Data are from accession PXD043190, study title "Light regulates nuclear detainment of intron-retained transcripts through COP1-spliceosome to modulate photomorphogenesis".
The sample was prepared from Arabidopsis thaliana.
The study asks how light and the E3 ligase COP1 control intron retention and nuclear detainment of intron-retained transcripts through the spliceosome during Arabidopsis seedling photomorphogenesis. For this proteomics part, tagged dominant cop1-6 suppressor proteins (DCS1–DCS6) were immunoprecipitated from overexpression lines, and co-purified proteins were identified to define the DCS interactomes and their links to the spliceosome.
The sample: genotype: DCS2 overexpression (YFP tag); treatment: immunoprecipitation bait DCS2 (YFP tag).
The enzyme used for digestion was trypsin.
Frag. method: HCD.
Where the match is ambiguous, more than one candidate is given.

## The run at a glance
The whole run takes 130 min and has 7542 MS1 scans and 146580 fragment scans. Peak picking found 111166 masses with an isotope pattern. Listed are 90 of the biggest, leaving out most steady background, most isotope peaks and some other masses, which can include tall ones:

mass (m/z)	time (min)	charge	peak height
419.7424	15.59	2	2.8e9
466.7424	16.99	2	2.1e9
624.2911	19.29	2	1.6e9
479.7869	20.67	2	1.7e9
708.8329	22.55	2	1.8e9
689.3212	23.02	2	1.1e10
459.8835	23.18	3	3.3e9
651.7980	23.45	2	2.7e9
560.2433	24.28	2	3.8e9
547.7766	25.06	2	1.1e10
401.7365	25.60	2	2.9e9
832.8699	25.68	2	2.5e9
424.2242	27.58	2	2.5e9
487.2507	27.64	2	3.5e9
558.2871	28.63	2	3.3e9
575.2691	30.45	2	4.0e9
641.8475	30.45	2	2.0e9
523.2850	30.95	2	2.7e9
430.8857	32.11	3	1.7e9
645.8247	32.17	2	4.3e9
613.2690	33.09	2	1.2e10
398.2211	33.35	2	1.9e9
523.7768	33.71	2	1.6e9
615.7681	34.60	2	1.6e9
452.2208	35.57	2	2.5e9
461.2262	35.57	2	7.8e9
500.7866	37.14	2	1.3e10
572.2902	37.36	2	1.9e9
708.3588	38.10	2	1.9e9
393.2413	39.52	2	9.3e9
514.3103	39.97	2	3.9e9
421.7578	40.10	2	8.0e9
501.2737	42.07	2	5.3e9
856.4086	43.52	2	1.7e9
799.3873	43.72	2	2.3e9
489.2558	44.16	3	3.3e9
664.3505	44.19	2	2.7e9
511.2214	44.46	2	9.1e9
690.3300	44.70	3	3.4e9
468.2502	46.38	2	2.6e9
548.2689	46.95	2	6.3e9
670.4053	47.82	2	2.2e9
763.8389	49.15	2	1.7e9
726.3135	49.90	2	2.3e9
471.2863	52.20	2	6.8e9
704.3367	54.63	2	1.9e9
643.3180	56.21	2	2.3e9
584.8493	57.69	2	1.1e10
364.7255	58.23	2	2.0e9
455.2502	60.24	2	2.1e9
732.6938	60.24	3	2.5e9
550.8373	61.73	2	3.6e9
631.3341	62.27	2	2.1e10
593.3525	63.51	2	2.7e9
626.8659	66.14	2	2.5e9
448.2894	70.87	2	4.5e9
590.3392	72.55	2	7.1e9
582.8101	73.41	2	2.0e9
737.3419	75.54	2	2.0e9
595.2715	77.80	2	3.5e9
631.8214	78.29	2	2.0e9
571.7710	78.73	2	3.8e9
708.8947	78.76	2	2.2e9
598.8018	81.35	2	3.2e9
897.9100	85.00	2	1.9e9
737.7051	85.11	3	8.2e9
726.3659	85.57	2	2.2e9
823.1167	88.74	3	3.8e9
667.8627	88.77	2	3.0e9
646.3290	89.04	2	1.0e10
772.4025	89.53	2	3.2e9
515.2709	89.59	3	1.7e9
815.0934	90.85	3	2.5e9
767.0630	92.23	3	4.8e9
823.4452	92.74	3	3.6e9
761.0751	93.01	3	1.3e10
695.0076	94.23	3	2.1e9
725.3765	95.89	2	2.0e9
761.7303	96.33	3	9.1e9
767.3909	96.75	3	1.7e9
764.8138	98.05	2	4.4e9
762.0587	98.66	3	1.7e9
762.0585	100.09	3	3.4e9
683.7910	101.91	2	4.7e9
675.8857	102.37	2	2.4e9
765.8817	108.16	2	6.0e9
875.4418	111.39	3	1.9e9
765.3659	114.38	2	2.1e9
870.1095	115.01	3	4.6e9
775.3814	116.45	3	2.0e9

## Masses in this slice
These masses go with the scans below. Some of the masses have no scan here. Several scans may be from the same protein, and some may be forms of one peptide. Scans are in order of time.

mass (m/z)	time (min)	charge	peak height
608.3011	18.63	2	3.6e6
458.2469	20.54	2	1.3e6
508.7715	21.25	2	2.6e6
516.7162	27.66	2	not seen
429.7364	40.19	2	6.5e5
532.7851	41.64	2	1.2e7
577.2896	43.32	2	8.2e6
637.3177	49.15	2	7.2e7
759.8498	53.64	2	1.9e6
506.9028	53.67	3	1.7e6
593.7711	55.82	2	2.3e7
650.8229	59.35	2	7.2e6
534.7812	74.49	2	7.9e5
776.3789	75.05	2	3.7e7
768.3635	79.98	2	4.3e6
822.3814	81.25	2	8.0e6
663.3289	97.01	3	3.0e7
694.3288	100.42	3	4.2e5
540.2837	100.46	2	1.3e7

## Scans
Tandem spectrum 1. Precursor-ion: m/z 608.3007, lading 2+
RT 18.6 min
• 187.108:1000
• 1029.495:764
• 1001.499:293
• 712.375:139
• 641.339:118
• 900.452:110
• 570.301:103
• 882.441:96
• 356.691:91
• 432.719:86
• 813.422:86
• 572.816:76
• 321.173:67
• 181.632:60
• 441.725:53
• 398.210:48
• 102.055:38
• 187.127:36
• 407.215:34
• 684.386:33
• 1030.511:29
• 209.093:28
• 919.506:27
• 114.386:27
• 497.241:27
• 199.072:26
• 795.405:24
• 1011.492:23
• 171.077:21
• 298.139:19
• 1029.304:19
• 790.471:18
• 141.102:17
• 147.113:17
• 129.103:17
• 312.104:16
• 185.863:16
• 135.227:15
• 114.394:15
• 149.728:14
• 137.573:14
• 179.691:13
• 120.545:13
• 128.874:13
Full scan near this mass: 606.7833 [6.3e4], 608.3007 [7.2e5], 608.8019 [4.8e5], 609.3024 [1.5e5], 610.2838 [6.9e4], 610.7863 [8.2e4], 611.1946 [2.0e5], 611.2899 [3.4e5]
Annotated peaks: {"y2+ +PA": 187.108, "b6+": 570.301, "b7+ +A": 641.339, "b7++": 321.173, "b8+ +A": 712.375, "b8++": 356.691, "b9+ +T": 813.422, "b9++": 407.215, "b10+ +S": 900.452, "b11+ +E": 1029.495, "y3-H2O+": 298.139, "b9-H2O+": 795.405, "b9-H2O++": 398.210, "b10-H2O+": 882.441, "b10-H2O++": 441.725, "b11-H2O+": 1011.492, "a11+": 1001.499, "immonium E": 102.055}
ID: RAAAAEAATSEPA - secure, 99%
Source protein: Large ribosomal subunit protein uL15c (RPL15, P25873)

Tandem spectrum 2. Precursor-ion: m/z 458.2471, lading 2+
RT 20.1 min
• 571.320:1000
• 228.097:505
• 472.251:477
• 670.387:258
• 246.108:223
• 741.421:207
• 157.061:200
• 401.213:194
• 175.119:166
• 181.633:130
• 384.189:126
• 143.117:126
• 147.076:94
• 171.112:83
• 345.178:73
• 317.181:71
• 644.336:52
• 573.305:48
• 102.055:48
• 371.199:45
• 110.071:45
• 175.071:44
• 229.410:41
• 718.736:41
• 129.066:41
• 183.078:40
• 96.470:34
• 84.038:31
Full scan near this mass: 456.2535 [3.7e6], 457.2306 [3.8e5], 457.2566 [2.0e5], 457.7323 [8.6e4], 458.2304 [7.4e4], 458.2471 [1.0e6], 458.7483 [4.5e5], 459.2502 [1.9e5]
Annotated peaks: {"y1+ +R": 175.119, "y3+ +PE": 401.213, "y4+ +A": 472.251, "y5+ +V": 571.320, "y6+ +V": 670.387, "y7+ +A": 741.421, "b2+ +SS": 175.071, "b3+ +A": 246.108, "b4+ +V": 345.178, "y3-NH3+": 384.189, "b2-H2O+": 157.061, "b3-H2O+": 228.097, "a2+": 147.076, "a4+": 317.181, "int AV-CO": 143.117, "int AV": 171.112, "immonium E": 102.055}
ID: SSAVVAPER - secure, 99%
Source protein: Large ribosomal subunit protein uL15c (RPL15, P25873)

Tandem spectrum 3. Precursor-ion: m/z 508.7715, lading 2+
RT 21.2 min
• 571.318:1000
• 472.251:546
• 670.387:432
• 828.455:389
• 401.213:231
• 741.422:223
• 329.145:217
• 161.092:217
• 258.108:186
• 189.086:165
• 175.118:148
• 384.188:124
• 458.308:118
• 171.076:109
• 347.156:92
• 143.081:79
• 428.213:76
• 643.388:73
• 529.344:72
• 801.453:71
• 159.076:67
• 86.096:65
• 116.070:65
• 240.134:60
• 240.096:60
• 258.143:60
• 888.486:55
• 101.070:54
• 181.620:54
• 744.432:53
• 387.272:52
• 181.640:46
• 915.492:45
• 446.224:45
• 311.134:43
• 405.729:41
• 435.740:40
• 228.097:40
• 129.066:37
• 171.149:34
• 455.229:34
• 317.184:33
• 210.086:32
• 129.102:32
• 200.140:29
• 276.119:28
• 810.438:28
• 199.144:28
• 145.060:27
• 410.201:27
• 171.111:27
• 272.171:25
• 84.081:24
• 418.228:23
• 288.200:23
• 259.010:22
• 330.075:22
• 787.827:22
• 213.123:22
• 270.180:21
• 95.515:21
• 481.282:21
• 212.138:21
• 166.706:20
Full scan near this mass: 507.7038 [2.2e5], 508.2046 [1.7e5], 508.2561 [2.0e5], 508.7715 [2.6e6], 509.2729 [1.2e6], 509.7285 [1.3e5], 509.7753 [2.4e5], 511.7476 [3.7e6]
Relative to scan 2, the neutral mass is about 101.05 Da heavier. Recurring here: that scan's y1+, y3+, y4+, y5+, y6+ and y7+. Shifted by that mass: that scan's b2+ to 276.119 (b3+ here), b3+ to 347.156 (b4+ here), b4+ to 446.224 (b5+ here).
Annotated peaks: {"y1+ +R": 175.118, "y3+ +PE": 401.213, "y4+ +A": 472.251, "y5+ +V": 571.318, "y6+ +V": 670.387, "y7+ +A": 741.422, "y8+ +S": 828.455, "y9+ +S": 915.492, "b2+ +TS": 189.086, "b3+ +S": 276.119, "b4+ +A": 347.156, "b5+ +V": 446.224, "y3-NH3+": 384.188, "y4-NH3+": 455.229, "y8-H2O+": 810.438, "y8-H2O++": 405.729, "b2-H2O+": 171.076, "b3-H2O+": 258.108, "b4-H2O+": 329.145, "b5-H2O+": 428.213, "a2+": 161.092, "a5+": 418.228, "int SA": 159.076, "int AV": 171.111, "int VV-CO": 171.149, "int VV": 199.144, "int SAV-H2O": 240.134, "int SAV": 258.143, "int AVV": 270.180}
ID: TSSAVVAPER - secure, 99%
Source protein: Large ribosomal subunit protein uL15c (RPL15, P25873)

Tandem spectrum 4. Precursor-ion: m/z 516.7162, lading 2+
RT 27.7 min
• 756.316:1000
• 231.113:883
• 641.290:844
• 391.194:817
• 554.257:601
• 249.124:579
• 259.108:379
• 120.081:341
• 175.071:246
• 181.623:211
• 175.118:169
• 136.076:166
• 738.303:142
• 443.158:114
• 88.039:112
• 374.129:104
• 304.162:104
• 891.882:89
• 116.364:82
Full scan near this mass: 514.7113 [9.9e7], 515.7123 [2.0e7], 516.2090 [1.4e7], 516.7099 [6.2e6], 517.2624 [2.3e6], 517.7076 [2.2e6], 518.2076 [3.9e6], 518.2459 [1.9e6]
Annotated peaks: {"y1+ +R": 175.118, "y2+ +E": 304.162, "y3+ +S": 391.194, "y4+ +Y": 554.257, "y5+ +S": 641.290, "y6+ +D": 756.316, "y6-H2O+": 738.303, "b2-H2O+": 259.108, "a2+": 249.124, "immonium D": 88.039, "immonium F": 120.081, "immonium Y": 136.076}
ID: EFDSYSER - secure, 99%
Source protein: 1-aminocyclopropane-1-carboxylate oxidase homolog 6 (At1g04350, P93824)

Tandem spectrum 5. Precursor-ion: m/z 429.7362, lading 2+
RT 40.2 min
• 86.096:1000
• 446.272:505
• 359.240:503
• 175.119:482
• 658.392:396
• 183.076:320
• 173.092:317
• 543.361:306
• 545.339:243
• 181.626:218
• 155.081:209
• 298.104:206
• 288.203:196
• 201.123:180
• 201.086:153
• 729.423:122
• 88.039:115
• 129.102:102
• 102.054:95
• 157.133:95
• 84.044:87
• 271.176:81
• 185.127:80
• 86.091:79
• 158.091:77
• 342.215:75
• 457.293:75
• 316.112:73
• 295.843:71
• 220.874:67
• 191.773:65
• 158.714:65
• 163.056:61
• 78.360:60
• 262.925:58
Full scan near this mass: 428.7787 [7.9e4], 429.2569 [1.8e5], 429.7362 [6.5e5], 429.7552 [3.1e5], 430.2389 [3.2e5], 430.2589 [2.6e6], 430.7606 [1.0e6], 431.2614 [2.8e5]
Annotated peaks: {"y1+ +R": 175.119, "y2+ +L": 288.203, "y3+ +A": 359.240, "y5+ +LA": 543.361, "y6+ +D": 658.392, "y7+ +A": 729.423, "b2+ +EA": 201.086, "b3+ +D": 316.112, "y1-NH3+": 158.091, "y2-NH3+": 271.176, "y3-NH3+": 342.215, "b2-H2O+": 183.076, "b3-H2O+": 298.104, "a1+": 102.054, "a2+": 173.092, "int LA-CO": 157.133, "int LA": 185.127, "immonium E-H2O": 84.044, "immonium L/I": 86.096, "immonium D": 88.039}
ID: EADLAALR - secure, 99%
Source protein: Probable 2,3-bisphosphoglycerate-independent phosphoglycerate mutase 2 (PGM2, Q9M9K1)

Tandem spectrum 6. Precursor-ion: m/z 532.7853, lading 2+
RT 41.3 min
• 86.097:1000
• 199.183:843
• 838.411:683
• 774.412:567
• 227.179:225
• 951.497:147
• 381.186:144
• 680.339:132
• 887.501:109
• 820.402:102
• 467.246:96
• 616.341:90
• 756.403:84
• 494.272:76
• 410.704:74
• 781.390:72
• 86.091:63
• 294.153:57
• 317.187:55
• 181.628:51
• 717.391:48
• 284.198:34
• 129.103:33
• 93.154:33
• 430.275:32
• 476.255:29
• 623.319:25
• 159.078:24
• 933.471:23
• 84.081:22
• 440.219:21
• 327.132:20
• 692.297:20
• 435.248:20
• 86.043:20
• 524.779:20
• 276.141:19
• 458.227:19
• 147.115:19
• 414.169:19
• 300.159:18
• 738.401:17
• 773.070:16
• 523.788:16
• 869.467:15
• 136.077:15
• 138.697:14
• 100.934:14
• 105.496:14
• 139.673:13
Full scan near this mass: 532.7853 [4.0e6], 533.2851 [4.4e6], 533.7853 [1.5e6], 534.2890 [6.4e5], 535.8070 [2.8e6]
Annotated peaks: {"y1+ +K": 147.115, "y2+ +M[Oxidation]": 294.153, "y3+ +S": 381.186, "y4+ +L": 494.272, "y5+ +E": 623.319, "y6+ +G": 680.339, "y7+ +T": 781.390, "y8+ +G": 838.411, "y9+ +L": 951.497, "y9++": 476.255, "b2+ +IL": 227.179, "b3+ +G": 284.198, "y1-H2O+": 129.103, "y2-H2O+": 276.141, "y3-CH4SO+": 317.187, "y4-CH4SO+": 430.275, "y6-CH4SO+": 616.341, "y7-CH4SO+": 717.391, "y8-CH4SO+": 774.412, "y8-H2O+": 820.402, "y8-H2O++": 410.704, "y9-CH4SO+": 887.501, "y9-H2O++": 467.246, "a2+": 199.183, "precursor-H2O++": 523.788, "int GT": 159.078, "int GEL": 300.159, "immonium K-NH3": 84.081, "immonium L/I": 86.097}
ID: ILGTGELSM[Oxidation]K - secure, 99%
Source protein: Large ribosomal subunit protein uL15c (RPL15, P25873)

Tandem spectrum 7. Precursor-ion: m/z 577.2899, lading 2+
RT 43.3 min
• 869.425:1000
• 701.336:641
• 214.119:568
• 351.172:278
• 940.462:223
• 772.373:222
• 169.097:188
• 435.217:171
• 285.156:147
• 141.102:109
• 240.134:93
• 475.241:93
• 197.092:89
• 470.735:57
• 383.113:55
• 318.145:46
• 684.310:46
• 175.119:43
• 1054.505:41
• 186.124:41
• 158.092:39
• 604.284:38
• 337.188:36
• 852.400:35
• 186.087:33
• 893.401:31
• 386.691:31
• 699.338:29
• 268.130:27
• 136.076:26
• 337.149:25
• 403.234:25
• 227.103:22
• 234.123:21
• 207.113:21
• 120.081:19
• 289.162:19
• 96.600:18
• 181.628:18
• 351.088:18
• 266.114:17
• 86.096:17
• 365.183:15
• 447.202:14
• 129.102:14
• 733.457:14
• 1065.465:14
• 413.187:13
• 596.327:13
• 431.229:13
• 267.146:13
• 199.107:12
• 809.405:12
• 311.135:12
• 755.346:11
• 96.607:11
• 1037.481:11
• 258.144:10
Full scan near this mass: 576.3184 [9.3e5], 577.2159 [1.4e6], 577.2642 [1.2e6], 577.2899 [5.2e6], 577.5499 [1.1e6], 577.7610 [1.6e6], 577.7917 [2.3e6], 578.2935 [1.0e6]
Annotated peaks: {"y1+ +R": 175.119, "y2+ +N": 289.162, "y3+ +W": 475.241, "y4+ +E": 604.284, "y5+ +P": 701.336, "y5++": 351.172, "y6+ +A": 772.373, "y6++": 386.691, "y7+ +P": 869.425, "y7++": 435.217, "y8+ +A": 940.462, "y8++": 470.735, "y9+ +N": 1054.505, "b2+ +VN": 214.119, "b3+ +A": 285.156, "y1-NH3+": 158.092, "y5-NH3+": 684.310, "y6-NH3+": 755.346, "y7-NH3+": 852.400, "y9-NH3+": 1037.481, "b2-NH3+": 197.092, "b3-H2O+": 267.146, "b3-NH3+": 268.130, "b4-NH3+": 365.183, "a2+": 186.124, "int AP-CO": 141.102, "int AP": 169.097, "int NA": 186.087, "int PE-CO": 199.107, "int PE": 227.103, "int APA": 240.134, "int APAP": 337.188}
ID: VNAPAPEWNR - secure, 99%
Source protein: Thylakoid lumenal 19 kDa protein, chloroplastic (At3g63540, P82658)

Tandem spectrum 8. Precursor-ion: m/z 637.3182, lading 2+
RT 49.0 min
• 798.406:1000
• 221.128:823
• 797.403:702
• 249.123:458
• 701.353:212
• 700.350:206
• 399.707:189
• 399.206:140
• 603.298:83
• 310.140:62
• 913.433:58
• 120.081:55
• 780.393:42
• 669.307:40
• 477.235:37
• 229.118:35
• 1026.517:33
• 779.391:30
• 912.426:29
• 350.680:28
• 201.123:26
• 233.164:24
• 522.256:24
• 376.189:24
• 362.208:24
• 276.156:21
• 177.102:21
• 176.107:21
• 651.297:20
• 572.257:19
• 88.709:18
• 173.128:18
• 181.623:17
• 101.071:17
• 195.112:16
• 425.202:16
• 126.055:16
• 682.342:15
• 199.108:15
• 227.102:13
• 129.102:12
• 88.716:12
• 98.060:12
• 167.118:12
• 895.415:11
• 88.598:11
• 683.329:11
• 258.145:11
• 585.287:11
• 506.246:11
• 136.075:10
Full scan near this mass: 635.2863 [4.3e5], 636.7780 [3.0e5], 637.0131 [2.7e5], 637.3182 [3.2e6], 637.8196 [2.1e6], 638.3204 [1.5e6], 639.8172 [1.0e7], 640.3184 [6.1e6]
Annotated peaks: {"y2+ +EK": 276.156, "y4+ +TE": 506.246, "y5+ +P": 603.298, "y6+ +P": 700.350, "y6++": 350.680, "y7+ +P": 797.403, "y7++": 399.206, "y8+ +D": 912.426, "b2+ +TF": 249.123, "b3+ +I": 362.208, "b4+ +D": 477.235, "y1-H2O+": 129.102, "y2-H2O+": 258.145, "y5-H2O+": 585.287, "y6-H2O+": 682.342, "y6-NH3+": 683.329, "y7-H2O+": 779.391, "a2+": 221.128, "int PP-CO": 167.118, "int PP": 195.112, "int PT": 199.108, "int ID-CO": 201.123, "int ID": 229.118, "int DPP": 310.140, "int FID": 376.189, "int PPTE": 425.202, "int PPPTE": 522.256, "int PPPTEE": 651.297, "immonium F": 120.081}
ID: TFIDPPPTEEK - secure, 99%
Source protein: Cytochrome b-c1 complex subunit 10, mitochondrial (UCRY, Q94K78)

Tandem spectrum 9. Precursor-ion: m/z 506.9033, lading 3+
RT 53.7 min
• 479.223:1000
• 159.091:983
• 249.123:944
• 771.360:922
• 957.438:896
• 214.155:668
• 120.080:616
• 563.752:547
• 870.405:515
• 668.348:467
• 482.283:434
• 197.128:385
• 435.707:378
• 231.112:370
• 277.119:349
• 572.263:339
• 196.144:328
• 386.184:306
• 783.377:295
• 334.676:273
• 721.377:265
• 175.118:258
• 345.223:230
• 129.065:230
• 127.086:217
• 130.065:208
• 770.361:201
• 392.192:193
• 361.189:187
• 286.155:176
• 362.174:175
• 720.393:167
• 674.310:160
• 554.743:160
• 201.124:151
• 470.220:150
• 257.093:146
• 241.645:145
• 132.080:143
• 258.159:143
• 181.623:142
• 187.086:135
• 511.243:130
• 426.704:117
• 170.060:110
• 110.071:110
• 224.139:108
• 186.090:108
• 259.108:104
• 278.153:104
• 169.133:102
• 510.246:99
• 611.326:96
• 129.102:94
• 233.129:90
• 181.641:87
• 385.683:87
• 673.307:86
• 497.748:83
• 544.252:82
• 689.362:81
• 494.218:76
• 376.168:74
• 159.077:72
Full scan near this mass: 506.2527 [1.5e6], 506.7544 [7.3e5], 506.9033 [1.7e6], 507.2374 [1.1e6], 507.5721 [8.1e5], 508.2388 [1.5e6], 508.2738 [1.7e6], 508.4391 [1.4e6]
Annotated peaks: {"y1+ +R": 175.118, "y3+ +AV": 345.223, "y4+ +H": 482.283, "y4++": 241.645, "y5+ +E": 611.326, "y6+ +G": 668.348, "y6++": 334.676, "y7+ +D": 783.377, "y7++": 392.192, "y8+ +S": 870.405, "y8++": 435.707, "y9+ +S": 957.438, "y9++": 479.223, "y10++ +W": 572.263, "b2+ +EF": 277.119, "y4-NH3++": 233.129, "y8-H2O++": 426.704, "y9-H2O++": 470.220, "y10-NH3++": 563.752, "b2-H2O+": 259.108, "b4-H2O+": 544.252, "a2+": 249.123, "int VW-CO": 258.159, "int VW": 286.155, "immonium H": 110.071, "immonium F": 120.080, "immonium W": 159.091}
ID: EFVWSSDGEHAVR - secure, 99%
Source protein: Coatomer subunit beta'-1 (At1g79990, Q9CAA0)

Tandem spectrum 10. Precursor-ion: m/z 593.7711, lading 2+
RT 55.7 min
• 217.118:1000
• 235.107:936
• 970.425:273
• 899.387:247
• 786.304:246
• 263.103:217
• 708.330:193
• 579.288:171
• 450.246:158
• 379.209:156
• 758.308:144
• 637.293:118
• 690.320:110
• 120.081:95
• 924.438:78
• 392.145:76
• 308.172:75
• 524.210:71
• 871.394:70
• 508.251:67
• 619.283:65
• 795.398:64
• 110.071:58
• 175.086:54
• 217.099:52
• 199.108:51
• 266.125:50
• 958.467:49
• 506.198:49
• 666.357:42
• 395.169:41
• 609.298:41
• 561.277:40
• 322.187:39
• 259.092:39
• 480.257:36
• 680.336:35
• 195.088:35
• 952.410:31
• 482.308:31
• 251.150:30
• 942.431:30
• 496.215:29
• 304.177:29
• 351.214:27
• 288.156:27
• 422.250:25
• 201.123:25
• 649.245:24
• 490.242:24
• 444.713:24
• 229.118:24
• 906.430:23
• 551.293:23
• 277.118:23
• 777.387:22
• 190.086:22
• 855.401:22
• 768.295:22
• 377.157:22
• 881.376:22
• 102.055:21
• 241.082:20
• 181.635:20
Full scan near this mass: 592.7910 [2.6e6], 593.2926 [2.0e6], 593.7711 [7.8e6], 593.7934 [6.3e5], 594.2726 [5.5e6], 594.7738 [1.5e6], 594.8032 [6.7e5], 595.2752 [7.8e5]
Annotated peaks: {"y2+ +PT": 217.118, "y3+ +A": 288.156, "y7+": 666.357, "y8+ +E": 795.398, "y9+ +E": 924.438, "b2+ +DF": 263.103, "b3+ +E": 392.145, "b6+ +EAG": 649.245, "b7+ +H": 786.304, "b8+ +L": 899.387, "b9+ +A": 970.425, "y1-H2O+": 102.055, "y2-H2O+": 199.108, "y8-H2O+": 777.387, "y9-H2O+": 906.430, "b7-H2O+": 768.295, "b8-H2O+": 881.376, "b9-H2O+": 952.410, "a2+": 235.107, "a7+": 758.308, "a8+": 871.394, "a9+": 942.431, "int GH": 195.088, "int EE-H2O": 241.082, "int HL": 251.150, "int EE": 259.092, "int AGH": 266.125, "int FE": 277.118, "int GHL": 308.172, "int HLA": 322.187, "int AGHL": 379.209, "int EAGH": 395.169, "immonium H": 110.071, "immonium F": 120.081}
ID: DFEEAGHLAPT - secure, 99%
Source protein: Profilin-2 (PRF2, Q42418)

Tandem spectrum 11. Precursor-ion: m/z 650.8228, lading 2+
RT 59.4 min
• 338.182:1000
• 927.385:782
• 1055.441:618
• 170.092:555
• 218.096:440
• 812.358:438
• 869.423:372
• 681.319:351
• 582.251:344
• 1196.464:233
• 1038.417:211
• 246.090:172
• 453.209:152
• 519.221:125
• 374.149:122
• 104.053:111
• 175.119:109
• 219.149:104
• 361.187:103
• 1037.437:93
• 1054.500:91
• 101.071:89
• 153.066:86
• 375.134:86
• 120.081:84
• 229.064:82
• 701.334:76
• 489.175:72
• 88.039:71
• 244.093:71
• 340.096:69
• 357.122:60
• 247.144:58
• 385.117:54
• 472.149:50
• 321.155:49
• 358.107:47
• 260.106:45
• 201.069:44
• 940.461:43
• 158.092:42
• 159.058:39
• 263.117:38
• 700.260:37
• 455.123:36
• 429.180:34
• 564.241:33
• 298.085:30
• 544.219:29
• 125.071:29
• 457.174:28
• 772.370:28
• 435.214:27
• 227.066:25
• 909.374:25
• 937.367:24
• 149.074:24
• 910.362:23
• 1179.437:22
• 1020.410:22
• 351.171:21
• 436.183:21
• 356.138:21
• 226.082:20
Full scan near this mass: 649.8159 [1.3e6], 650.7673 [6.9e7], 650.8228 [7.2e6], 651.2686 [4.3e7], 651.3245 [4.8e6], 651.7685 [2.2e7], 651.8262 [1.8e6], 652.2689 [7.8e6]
Compared with scan 7, this peptide measures about 147.07 Da heavier. The peaks in common include that scan's y1+, y5+, y5++, y6+, y7+, y7++, y8+ and y9+. Shifted by that mass: that scan's b2+ to 361.187 (b3+ here).
Annotated peaks: {"y1+ +R": 175.119, "y5+": 701.334, "y5++": 351.171, "y6+ +A": 772.370, "y7+ +P": 869.423, "y7++": 435.214, "y8+ +A": 940.461, "y9+ +N": 1054.500, "b2+ +FV": 247.144, "b3+ +N": 361.187, "y1-NH3+": 158.092, "a2+": 219.149, "immonium F": 120.081}
ID: FVNAPAPEWNR - probable, 85%
Source protein: Thylakoid lumenal 19 kDa protein, chloroplastic (At3g63540, P82658)

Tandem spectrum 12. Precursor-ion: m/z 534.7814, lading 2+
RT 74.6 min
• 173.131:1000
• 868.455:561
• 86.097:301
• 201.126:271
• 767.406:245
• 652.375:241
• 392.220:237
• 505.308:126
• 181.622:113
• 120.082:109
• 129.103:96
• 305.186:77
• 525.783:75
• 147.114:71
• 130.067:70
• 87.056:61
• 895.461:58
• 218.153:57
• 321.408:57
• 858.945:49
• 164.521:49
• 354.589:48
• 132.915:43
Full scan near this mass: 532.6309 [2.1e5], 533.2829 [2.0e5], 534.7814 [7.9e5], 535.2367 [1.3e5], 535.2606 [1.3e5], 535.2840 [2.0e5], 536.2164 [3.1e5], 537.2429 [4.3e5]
Annotated peaks: {"y1+ +K": 147.114, "y2+ +A": 218.153, "y3+ +S": 305.186, "y4+ +S": 392.220, "y5+ +I": 505.308, "y6+ +F": 652.375, "y7+ +D": 767.406, "y8+ +T": 868.455, "b2+ +SL": 201.126, "y1-H2O+": 129.103, "a2+": 173.131, "precursor-H2O++": 525.783, "immonium L/I": 86.097, "immonium F": 120.082}
ID: SLTDFISSAK - secure, 99%
Source protein: UDP-glycosyltransferase 74C1 (UGT74C1, Q9SKC1)

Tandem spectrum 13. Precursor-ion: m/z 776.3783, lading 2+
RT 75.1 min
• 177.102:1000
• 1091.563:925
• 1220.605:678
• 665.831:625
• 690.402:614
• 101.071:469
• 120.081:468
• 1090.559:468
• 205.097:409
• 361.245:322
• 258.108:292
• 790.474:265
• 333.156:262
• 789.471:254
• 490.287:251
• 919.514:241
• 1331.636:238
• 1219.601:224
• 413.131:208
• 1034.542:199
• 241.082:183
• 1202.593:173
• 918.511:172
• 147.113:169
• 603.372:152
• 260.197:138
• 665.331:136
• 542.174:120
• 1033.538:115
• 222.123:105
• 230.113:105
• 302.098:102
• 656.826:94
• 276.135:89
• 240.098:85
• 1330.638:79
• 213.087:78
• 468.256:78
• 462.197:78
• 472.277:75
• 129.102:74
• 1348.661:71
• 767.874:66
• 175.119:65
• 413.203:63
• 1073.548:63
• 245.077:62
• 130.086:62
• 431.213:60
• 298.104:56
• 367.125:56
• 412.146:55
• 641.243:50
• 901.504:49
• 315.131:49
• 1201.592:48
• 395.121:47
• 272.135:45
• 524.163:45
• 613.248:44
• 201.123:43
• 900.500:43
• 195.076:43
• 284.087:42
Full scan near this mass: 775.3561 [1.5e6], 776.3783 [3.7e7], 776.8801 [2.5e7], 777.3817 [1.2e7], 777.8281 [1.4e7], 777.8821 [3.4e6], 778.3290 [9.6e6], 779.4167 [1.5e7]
Annotated peaks: {"y1+ +K": 147.113, "y2+ +L": 260.197, "y3+ +T": 361.245, "y4+ +E": 490.287, "y5+ +L": 603.372, "y6+ +S": 690.402, "y7+ +V": 789.471, "y8+ +E": 918.511, "y9+ +D": 1033.538, "y10+ +G": 1090.559, "y11+ +E": 1219.601, "b2+ +GF": 205.097, "b3+ +Q": 333.156, "b4+ +E": 462.197, "y1-H2O+": 129.102, "y1-NH3+": 130.086, "y4-H2O+": 472.277, "y8-H2O+": 900.500, "y11-H2O+": 1201.592, "y12-NH3+": 1330.638, "y12-H2O++": 665.331, "a2+": 177.102, "precursor-NH3++": 767.874, "int SL": 201.123, "int QE-CO": 230.113, "int QE-H2O": 240.098, "int DE": 245.077, "int QE": 258.108, "int FQ": 276.135, "int EGD-H2O": 284.087, "int EGD": 302.098, "int QEG": 315.131, "int SLET": 431.213, "immonium Q": 101.071, "immonium F": 120.081, "y8-H2O+ 13C": 901.504}
ID: GFQEGDEVSLETLK - secure, 99%
Source protein: Large ribosomal subunit protein uL15c (RPL15, P25873)

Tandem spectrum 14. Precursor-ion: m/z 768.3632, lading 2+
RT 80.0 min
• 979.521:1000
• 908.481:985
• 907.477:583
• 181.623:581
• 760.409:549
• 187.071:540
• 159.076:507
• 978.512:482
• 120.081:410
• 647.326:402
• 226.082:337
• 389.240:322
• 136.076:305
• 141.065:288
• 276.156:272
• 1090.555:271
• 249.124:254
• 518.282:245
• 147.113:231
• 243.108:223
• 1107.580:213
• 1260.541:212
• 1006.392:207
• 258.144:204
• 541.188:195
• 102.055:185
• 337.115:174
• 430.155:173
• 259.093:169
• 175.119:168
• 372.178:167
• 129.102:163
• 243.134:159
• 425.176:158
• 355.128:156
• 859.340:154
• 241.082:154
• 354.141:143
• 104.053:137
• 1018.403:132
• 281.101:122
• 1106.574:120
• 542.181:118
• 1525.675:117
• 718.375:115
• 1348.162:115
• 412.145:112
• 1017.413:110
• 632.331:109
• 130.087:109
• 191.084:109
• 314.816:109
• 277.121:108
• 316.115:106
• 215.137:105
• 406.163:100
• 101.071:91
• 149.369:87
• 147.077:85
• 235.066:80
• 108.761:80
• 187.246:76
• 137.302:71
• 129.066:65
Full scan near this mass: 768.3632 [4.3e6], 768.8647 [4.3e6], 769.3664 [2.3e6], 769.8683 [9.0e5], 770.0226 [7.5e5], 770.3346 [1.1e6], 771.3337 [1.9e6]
Annotated peaks: {"y1+ +K": 147.113, "y2+ +E": 276.156, "y3+ +L": 389.240, "y4+ +E": 518.282, "y5+ +E": 647.326, "y6+ +L": 760.409, "y7+ +F": 907.477, "y8+ +A": 978.512, "y9+ +Q": 1106.574, "b2+ +GE": 187.071, "b3+ +E": 316.115, "b4+ +N": 430.155, "y1-H2O+": 129.102, "y1-NH3+": 130.087, "y2-H2O+": 258.144, "b4-H2O+": 412.145, "b5-NH3+": 541.188, "a2+": 159.076, "int LEE": 372.178, "immonium Q": 101.071, "immonium E": 102.055, "immonium F": 120.081}
ID: GEENQAFLEELEK - secure, 99%
Source protein: Protein GID8 homolog (GID8, Q84WK5)

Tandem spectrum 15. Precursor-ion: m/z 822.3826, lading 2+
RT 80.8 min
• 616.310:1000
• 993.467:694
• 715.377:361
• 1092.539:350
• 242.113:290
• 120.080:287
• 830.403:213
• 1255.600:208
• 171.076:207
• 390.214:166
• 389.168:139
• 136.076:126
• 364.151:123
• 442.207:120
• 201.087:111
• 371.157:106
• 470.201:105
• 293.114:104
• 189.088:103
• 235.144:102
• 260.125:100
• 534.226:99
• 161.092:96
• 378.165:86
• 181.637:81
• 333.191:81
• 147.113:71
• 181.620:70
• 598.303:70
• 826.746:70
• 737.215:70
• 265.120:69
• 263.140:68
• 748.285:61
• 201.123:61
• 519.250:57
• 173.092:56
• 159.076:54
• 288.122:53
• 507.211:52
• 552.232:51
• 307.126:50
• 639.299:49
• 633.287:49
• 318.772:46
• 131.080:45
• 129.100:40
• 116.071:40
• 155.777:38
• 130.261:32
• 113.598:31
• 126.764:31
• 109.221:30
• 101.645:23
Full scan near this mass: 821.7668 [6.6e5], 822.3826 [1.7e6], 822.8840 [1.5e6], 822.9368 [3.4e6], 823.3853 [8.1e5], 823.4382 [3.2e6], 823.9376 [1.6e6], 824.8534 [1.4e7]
Annotated peaks: {"y1+ +K": 147.113, "y2+ +W": 333.191, "y3+ +G": 390.214, "y4+ +E": 519.250, "y5+ +P": 616.310, "y6+ +V": 715.377, "y7+ +D": 830.403, "y8+ +Y": 993.467, "y9+ +V": 1092.539, "y10+ +Y": 1255.600, "b2+ +TS": 189.088, "b3+ +A": 260.125, "b4+ +E": 389.168, "b5+ +Y": 552.232, "y5-H2O+": 598.303, "b2-H2O+": 171.076, "b3-H2O+": 242.113, "b4-H2O+": 371.157, "b5-H2O+": 534.226, "b6-H2O+": 633.287, "a2+": 161.092, "int SA-CO": 131.080, "int SA": 159.076, "int AE-CO": 173.092, "int AE": 201.087, "int YV-CO": 235.144, "int YV": 263.140, "int EY-CO": 265.120, "int SAE": 288.122, "int EY": 293.114, "int AEY": 364.151, "int VYD": 378.165, "int PEGW": 470.201, "immonium Y": 136.076}
ID: TSAEYVYDVPEGWK - secure, 99%
Source protein: Thylakoid lumenal 19 kDa protein, chloroplastic (At3g63540, P82658)

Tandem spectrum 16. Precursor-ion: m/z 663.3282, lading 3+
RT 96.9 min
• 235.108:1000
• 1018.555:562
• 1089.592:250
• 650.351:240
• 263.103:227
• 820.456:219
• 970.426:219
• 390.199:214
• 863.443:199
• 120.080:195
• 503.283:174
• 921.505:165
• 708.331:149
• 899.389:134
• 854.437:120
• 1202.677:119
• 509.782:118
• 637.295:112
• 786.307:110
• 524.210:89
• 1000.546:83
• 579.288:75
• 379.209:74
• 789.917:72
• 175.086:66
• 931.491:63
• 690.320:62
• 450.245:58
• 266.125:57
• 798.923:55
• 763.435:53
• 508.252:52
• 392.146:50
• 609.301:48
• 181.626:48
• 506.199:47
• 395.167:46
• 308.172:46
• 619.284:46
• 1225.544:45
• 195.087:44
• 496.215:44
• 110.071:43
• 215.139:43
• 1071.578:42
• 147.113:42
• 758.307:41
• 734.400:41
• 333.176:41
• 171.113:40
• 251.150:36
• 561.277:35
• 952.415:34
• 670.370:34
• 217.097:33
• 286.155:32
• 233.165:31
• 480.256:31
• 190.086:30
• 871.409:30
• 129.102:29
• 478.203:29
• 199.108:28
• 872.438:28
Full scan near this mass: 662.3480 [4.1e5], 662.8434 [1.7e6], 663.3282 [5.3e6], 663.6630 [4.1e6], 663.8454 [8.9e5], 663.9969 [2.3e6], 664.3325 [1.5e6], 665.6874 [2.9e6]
Against scan 10, this peptide measures about 801.44 Da heavier. The peaks in common include that scan's b2+, b3+, b7+, b8+ and b9+. Shifted by that mass: that scan's y2+ to 1018.555 (y10+ here), y3+ to 1089.592 (y11+ here).
Annotated peaks: {"y1+ +K": 147.113, "y3+ +GE": 333.176, "y4+ +G": 390.199, "y5+ +L": 503.283, "y6+ +F": 650.351, "y7+ +L": 763.435, "y8+ +G": 820.456, "y9+ +T": 921.505, "y10+ +P": 1018.555, "y10++": 509.782, "y11+ +A": 1089.592, "y12+ +L": 1202.677, "y13++ +H": 670.370, "y15++ +AG": 734.400, "y16++ +E": 798.923, "y17++ +E": 863.443, "b2+ +DF": 263.103, "b3+ +E": 392.146, "b7+": 786.307, "b8+ +L": 899.389, "b9+ +A": 970.426, "b12+ +PTG": 1225.544, "y1-H2O+": 129.102, "y10-H2O+": 1000.546, "y11-H2O+": 1071.578, "y16-H2O++": 789.917, "y17-H2O++": 854.437, "b9-H2O+": 952.415, "a2+": 235.108, "a7+": 758.307, "int GL": 171.113, "int GH": 195.087, "int PT": 199.108, "int HL": 251.150, "int AGH": 266.125, "int GHL": 308.172, "int AGHL": 379.209, "int EAGH": 395.167, "immonium H": 110.071, "immonium F": 120.080}
ID: DFEEAGHLAPTGLFLGGEK - secure, 99%
Source protein: Profilin-2 (PRF2, Q42418)

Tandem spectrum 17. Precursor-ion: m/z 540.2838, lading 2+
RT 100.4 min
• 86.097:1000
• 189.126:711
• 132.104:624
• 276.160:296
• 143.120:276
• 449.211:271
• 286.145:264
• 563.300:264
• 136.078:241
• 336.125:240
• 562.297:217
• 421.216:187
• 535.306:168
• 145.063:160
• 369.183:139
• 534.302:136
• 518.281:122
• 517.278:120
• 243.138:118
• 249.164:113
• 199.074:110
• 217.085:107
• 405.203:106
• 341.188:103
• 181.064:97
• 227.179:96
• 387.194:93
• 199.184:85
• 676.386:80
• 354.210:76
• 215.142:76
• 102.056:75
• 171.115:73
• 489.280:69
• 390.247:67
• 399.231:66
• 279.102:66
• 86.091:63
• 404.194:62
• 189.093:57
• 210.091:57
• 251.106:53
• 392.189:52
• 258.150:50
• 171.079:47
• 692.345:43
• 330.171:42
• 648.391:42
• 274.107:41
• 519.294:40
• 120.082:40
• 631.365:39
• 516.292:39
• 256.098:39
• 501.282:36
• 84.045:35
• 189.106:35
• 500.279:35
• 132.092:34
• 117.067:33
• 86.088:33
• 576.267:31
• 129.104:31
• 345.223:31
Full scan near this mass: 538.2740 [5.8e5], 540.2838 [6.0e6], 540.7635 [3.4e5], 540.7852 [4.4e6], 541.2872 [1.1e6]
Annotated peaks: {"y1+ +L": 132.104, "y2+ +G": 189.126, "y3+ +S": 276.160, "y4+ +E": 405.203, "y5+ +I": 518.281, "y6+ +L": 631.365, "b2+ +LG": 171.115, "b3+ +D": 286.145, "b4+ +Y": 449.211, "b5+ +L": 562.297, "y4-H2O+": 387.194, "y5-H2O+": 500.279, "a2+": 143.120, "a3+": 258.150, "a4+": 421.216, "a5+": 534.302, "int SG-CO": 117.067, "int SG": 145.063, "int ES-H2O": 199.074, "int LI-CO": 199.184, "int IE-CO": 215.142, "int ES": 217.085, "int LI": 227.179, "int IE": 243.138, "int DY-CO": 251.106, "int ESG-H2O": 256.098, "int ESG": 274.107, "int DY": 279.102, "int IES": 330.171, "int GDY": 336.125, "int YLI": 390.247, "int DYL": 392.189, "immonium E-H2O": 84.045, "immonium L/I": 86.097, "immonium E": 102.056, "immonium Y": 136.078}
ID: LGDYLIESGL - secure, 99%
Source protein: Profilin-2 (PRF2, Q42418)

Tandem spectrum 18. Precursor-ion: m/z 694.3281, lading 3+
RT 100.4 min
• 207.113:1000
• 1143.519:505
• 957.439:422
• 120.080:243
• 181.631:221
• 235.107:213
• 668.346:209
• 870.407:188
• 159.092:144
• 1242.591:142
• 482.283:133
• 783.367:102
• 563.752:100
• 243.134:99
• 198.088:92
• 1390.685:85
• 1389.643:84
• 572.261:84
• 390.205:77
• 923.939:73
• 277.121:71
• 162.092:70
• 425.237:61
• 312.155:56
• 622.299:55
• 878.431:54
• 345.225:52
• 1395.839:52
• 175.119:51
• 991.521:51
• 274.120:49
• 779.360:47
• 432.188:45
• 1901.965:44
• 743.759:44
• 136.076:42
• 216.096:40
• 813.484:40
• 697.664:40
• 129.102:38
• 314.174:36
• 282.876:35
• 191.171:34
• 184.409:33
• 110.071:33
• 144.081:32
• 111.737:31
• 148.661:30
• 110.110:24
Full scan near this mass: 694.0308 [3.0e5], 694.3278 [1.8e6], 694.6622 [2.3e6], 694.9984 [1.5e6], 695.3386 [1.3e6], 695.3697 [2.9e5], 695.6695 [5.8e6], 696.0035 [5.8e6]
Compared with scan 9, the neutral mass is about 562.27 Da heavier. Shared peaks include scan 9's y1+, y3+, y4+, y6+, y7+, y8+, y9+ and y10++.
Annotated peaks: {"y1+ +R": 175.119, "y3+ +AV": 345.225, "y4+ +H": 482.283, "y6+ +GE": 668.346, "y7+ +D": 783.367, "y8+ +S": 870.407, "y9+ +S": 957.439, "y10+ +W": 1143.519, "y10++": 572.261, "y11+ +V": 1242.591, "y12+ +F": 1389.643, "y17++": 923.939, "b2+ +SF": 235.107, "y10-NH3++": 563.752, "b3-H2O+": 274.120, "b5-H2O+": 432.188, "a2+": 207.113, "int GSA-H2O": 198.088, "int GSA": 216.096, "int LE": 243.134, "int EF": 277.121, "int LEF": 390.205, "immonium H": 110.071, "immonium F": 120.080, "immonium W": 159.092}
ID: SFGSALEFVWSSDGEHAVR - secure, 99%
Source protein: Coatomer subunit beta'-1 (At1g79990, Q9CAA0)

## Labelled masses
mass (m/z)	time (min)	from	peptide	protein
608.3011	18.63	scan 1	RAAAAEAATSEPA	RPL15
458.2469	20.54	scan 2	SSAVVAPER	RPL15
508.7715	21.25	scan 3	TSSAVVAPER	RPL15
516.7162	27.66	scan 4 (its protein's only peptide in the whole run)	EFDSYSER	At1g04350 (rests on one peptide)
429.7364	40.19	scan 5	EADLAALR	PGM2
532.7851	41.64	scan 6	ILGTGELSM[Oxidation]K	RPL15
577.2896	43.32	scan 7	VNAPAPEWNR	At3g63540
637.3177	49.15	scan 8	TFIDPPPTEEK	UCRY
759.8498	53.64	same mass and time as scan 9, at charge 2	EFVWSSDGEHAVR	At1g79990
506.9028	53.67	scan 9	EFVWSSDGEHAVR	At1g79990
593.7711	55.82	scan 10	DFEEAGHLAPT	PRF2
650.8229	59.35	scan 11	FVNAPAPEWNR	At3g63540
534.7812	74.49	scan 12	SLTDFISSAK	UGT74C1
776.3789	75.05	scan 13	GFQEGDEVSLETLK	RPL15
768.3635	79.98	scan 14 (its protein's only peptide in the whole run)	GEENQAFLEELEK	GID8 (rests on one peptide)
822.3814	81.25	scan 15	TSAEYVYDVPEGWK	At3g63540
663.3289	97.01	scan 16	DFEEAGHLAPTGLFLGGEK	PRF2
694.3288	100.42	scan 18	SFGSALEFVWSSDGEHAVR	At1g79990
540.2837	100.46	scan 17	LGDYLIESGL	PRF2

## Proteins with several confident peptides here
- Scans 1, 2, 3, 6 and 13: 5 peptides of Large ribosomal subunit protein uL15c (RPL15, P25873). These scans cover residues 71-80, 170-183, 201-210 and 262-274 of its 277 residues.
- Scans 7, 11 and 15: 3 peptides of Thylakoid lumenal 19 kDa protein, chloroplastic (At3g63540, P82658). These scans cover residues 82-95 and 201-211 of its 229 residues.
- Scans 9 and 18: 2 peptides of Coatomer subunit beta'-1 (At1g79990, Q9CAA0). These scans cover residues 387-405 of its 920 residues.
- Scans 10, 16 and 17: 3 peptides of Profilin-2 (PRF2, Q42418). These scans cover residues 53-71 and 122-131 of its 131 residues.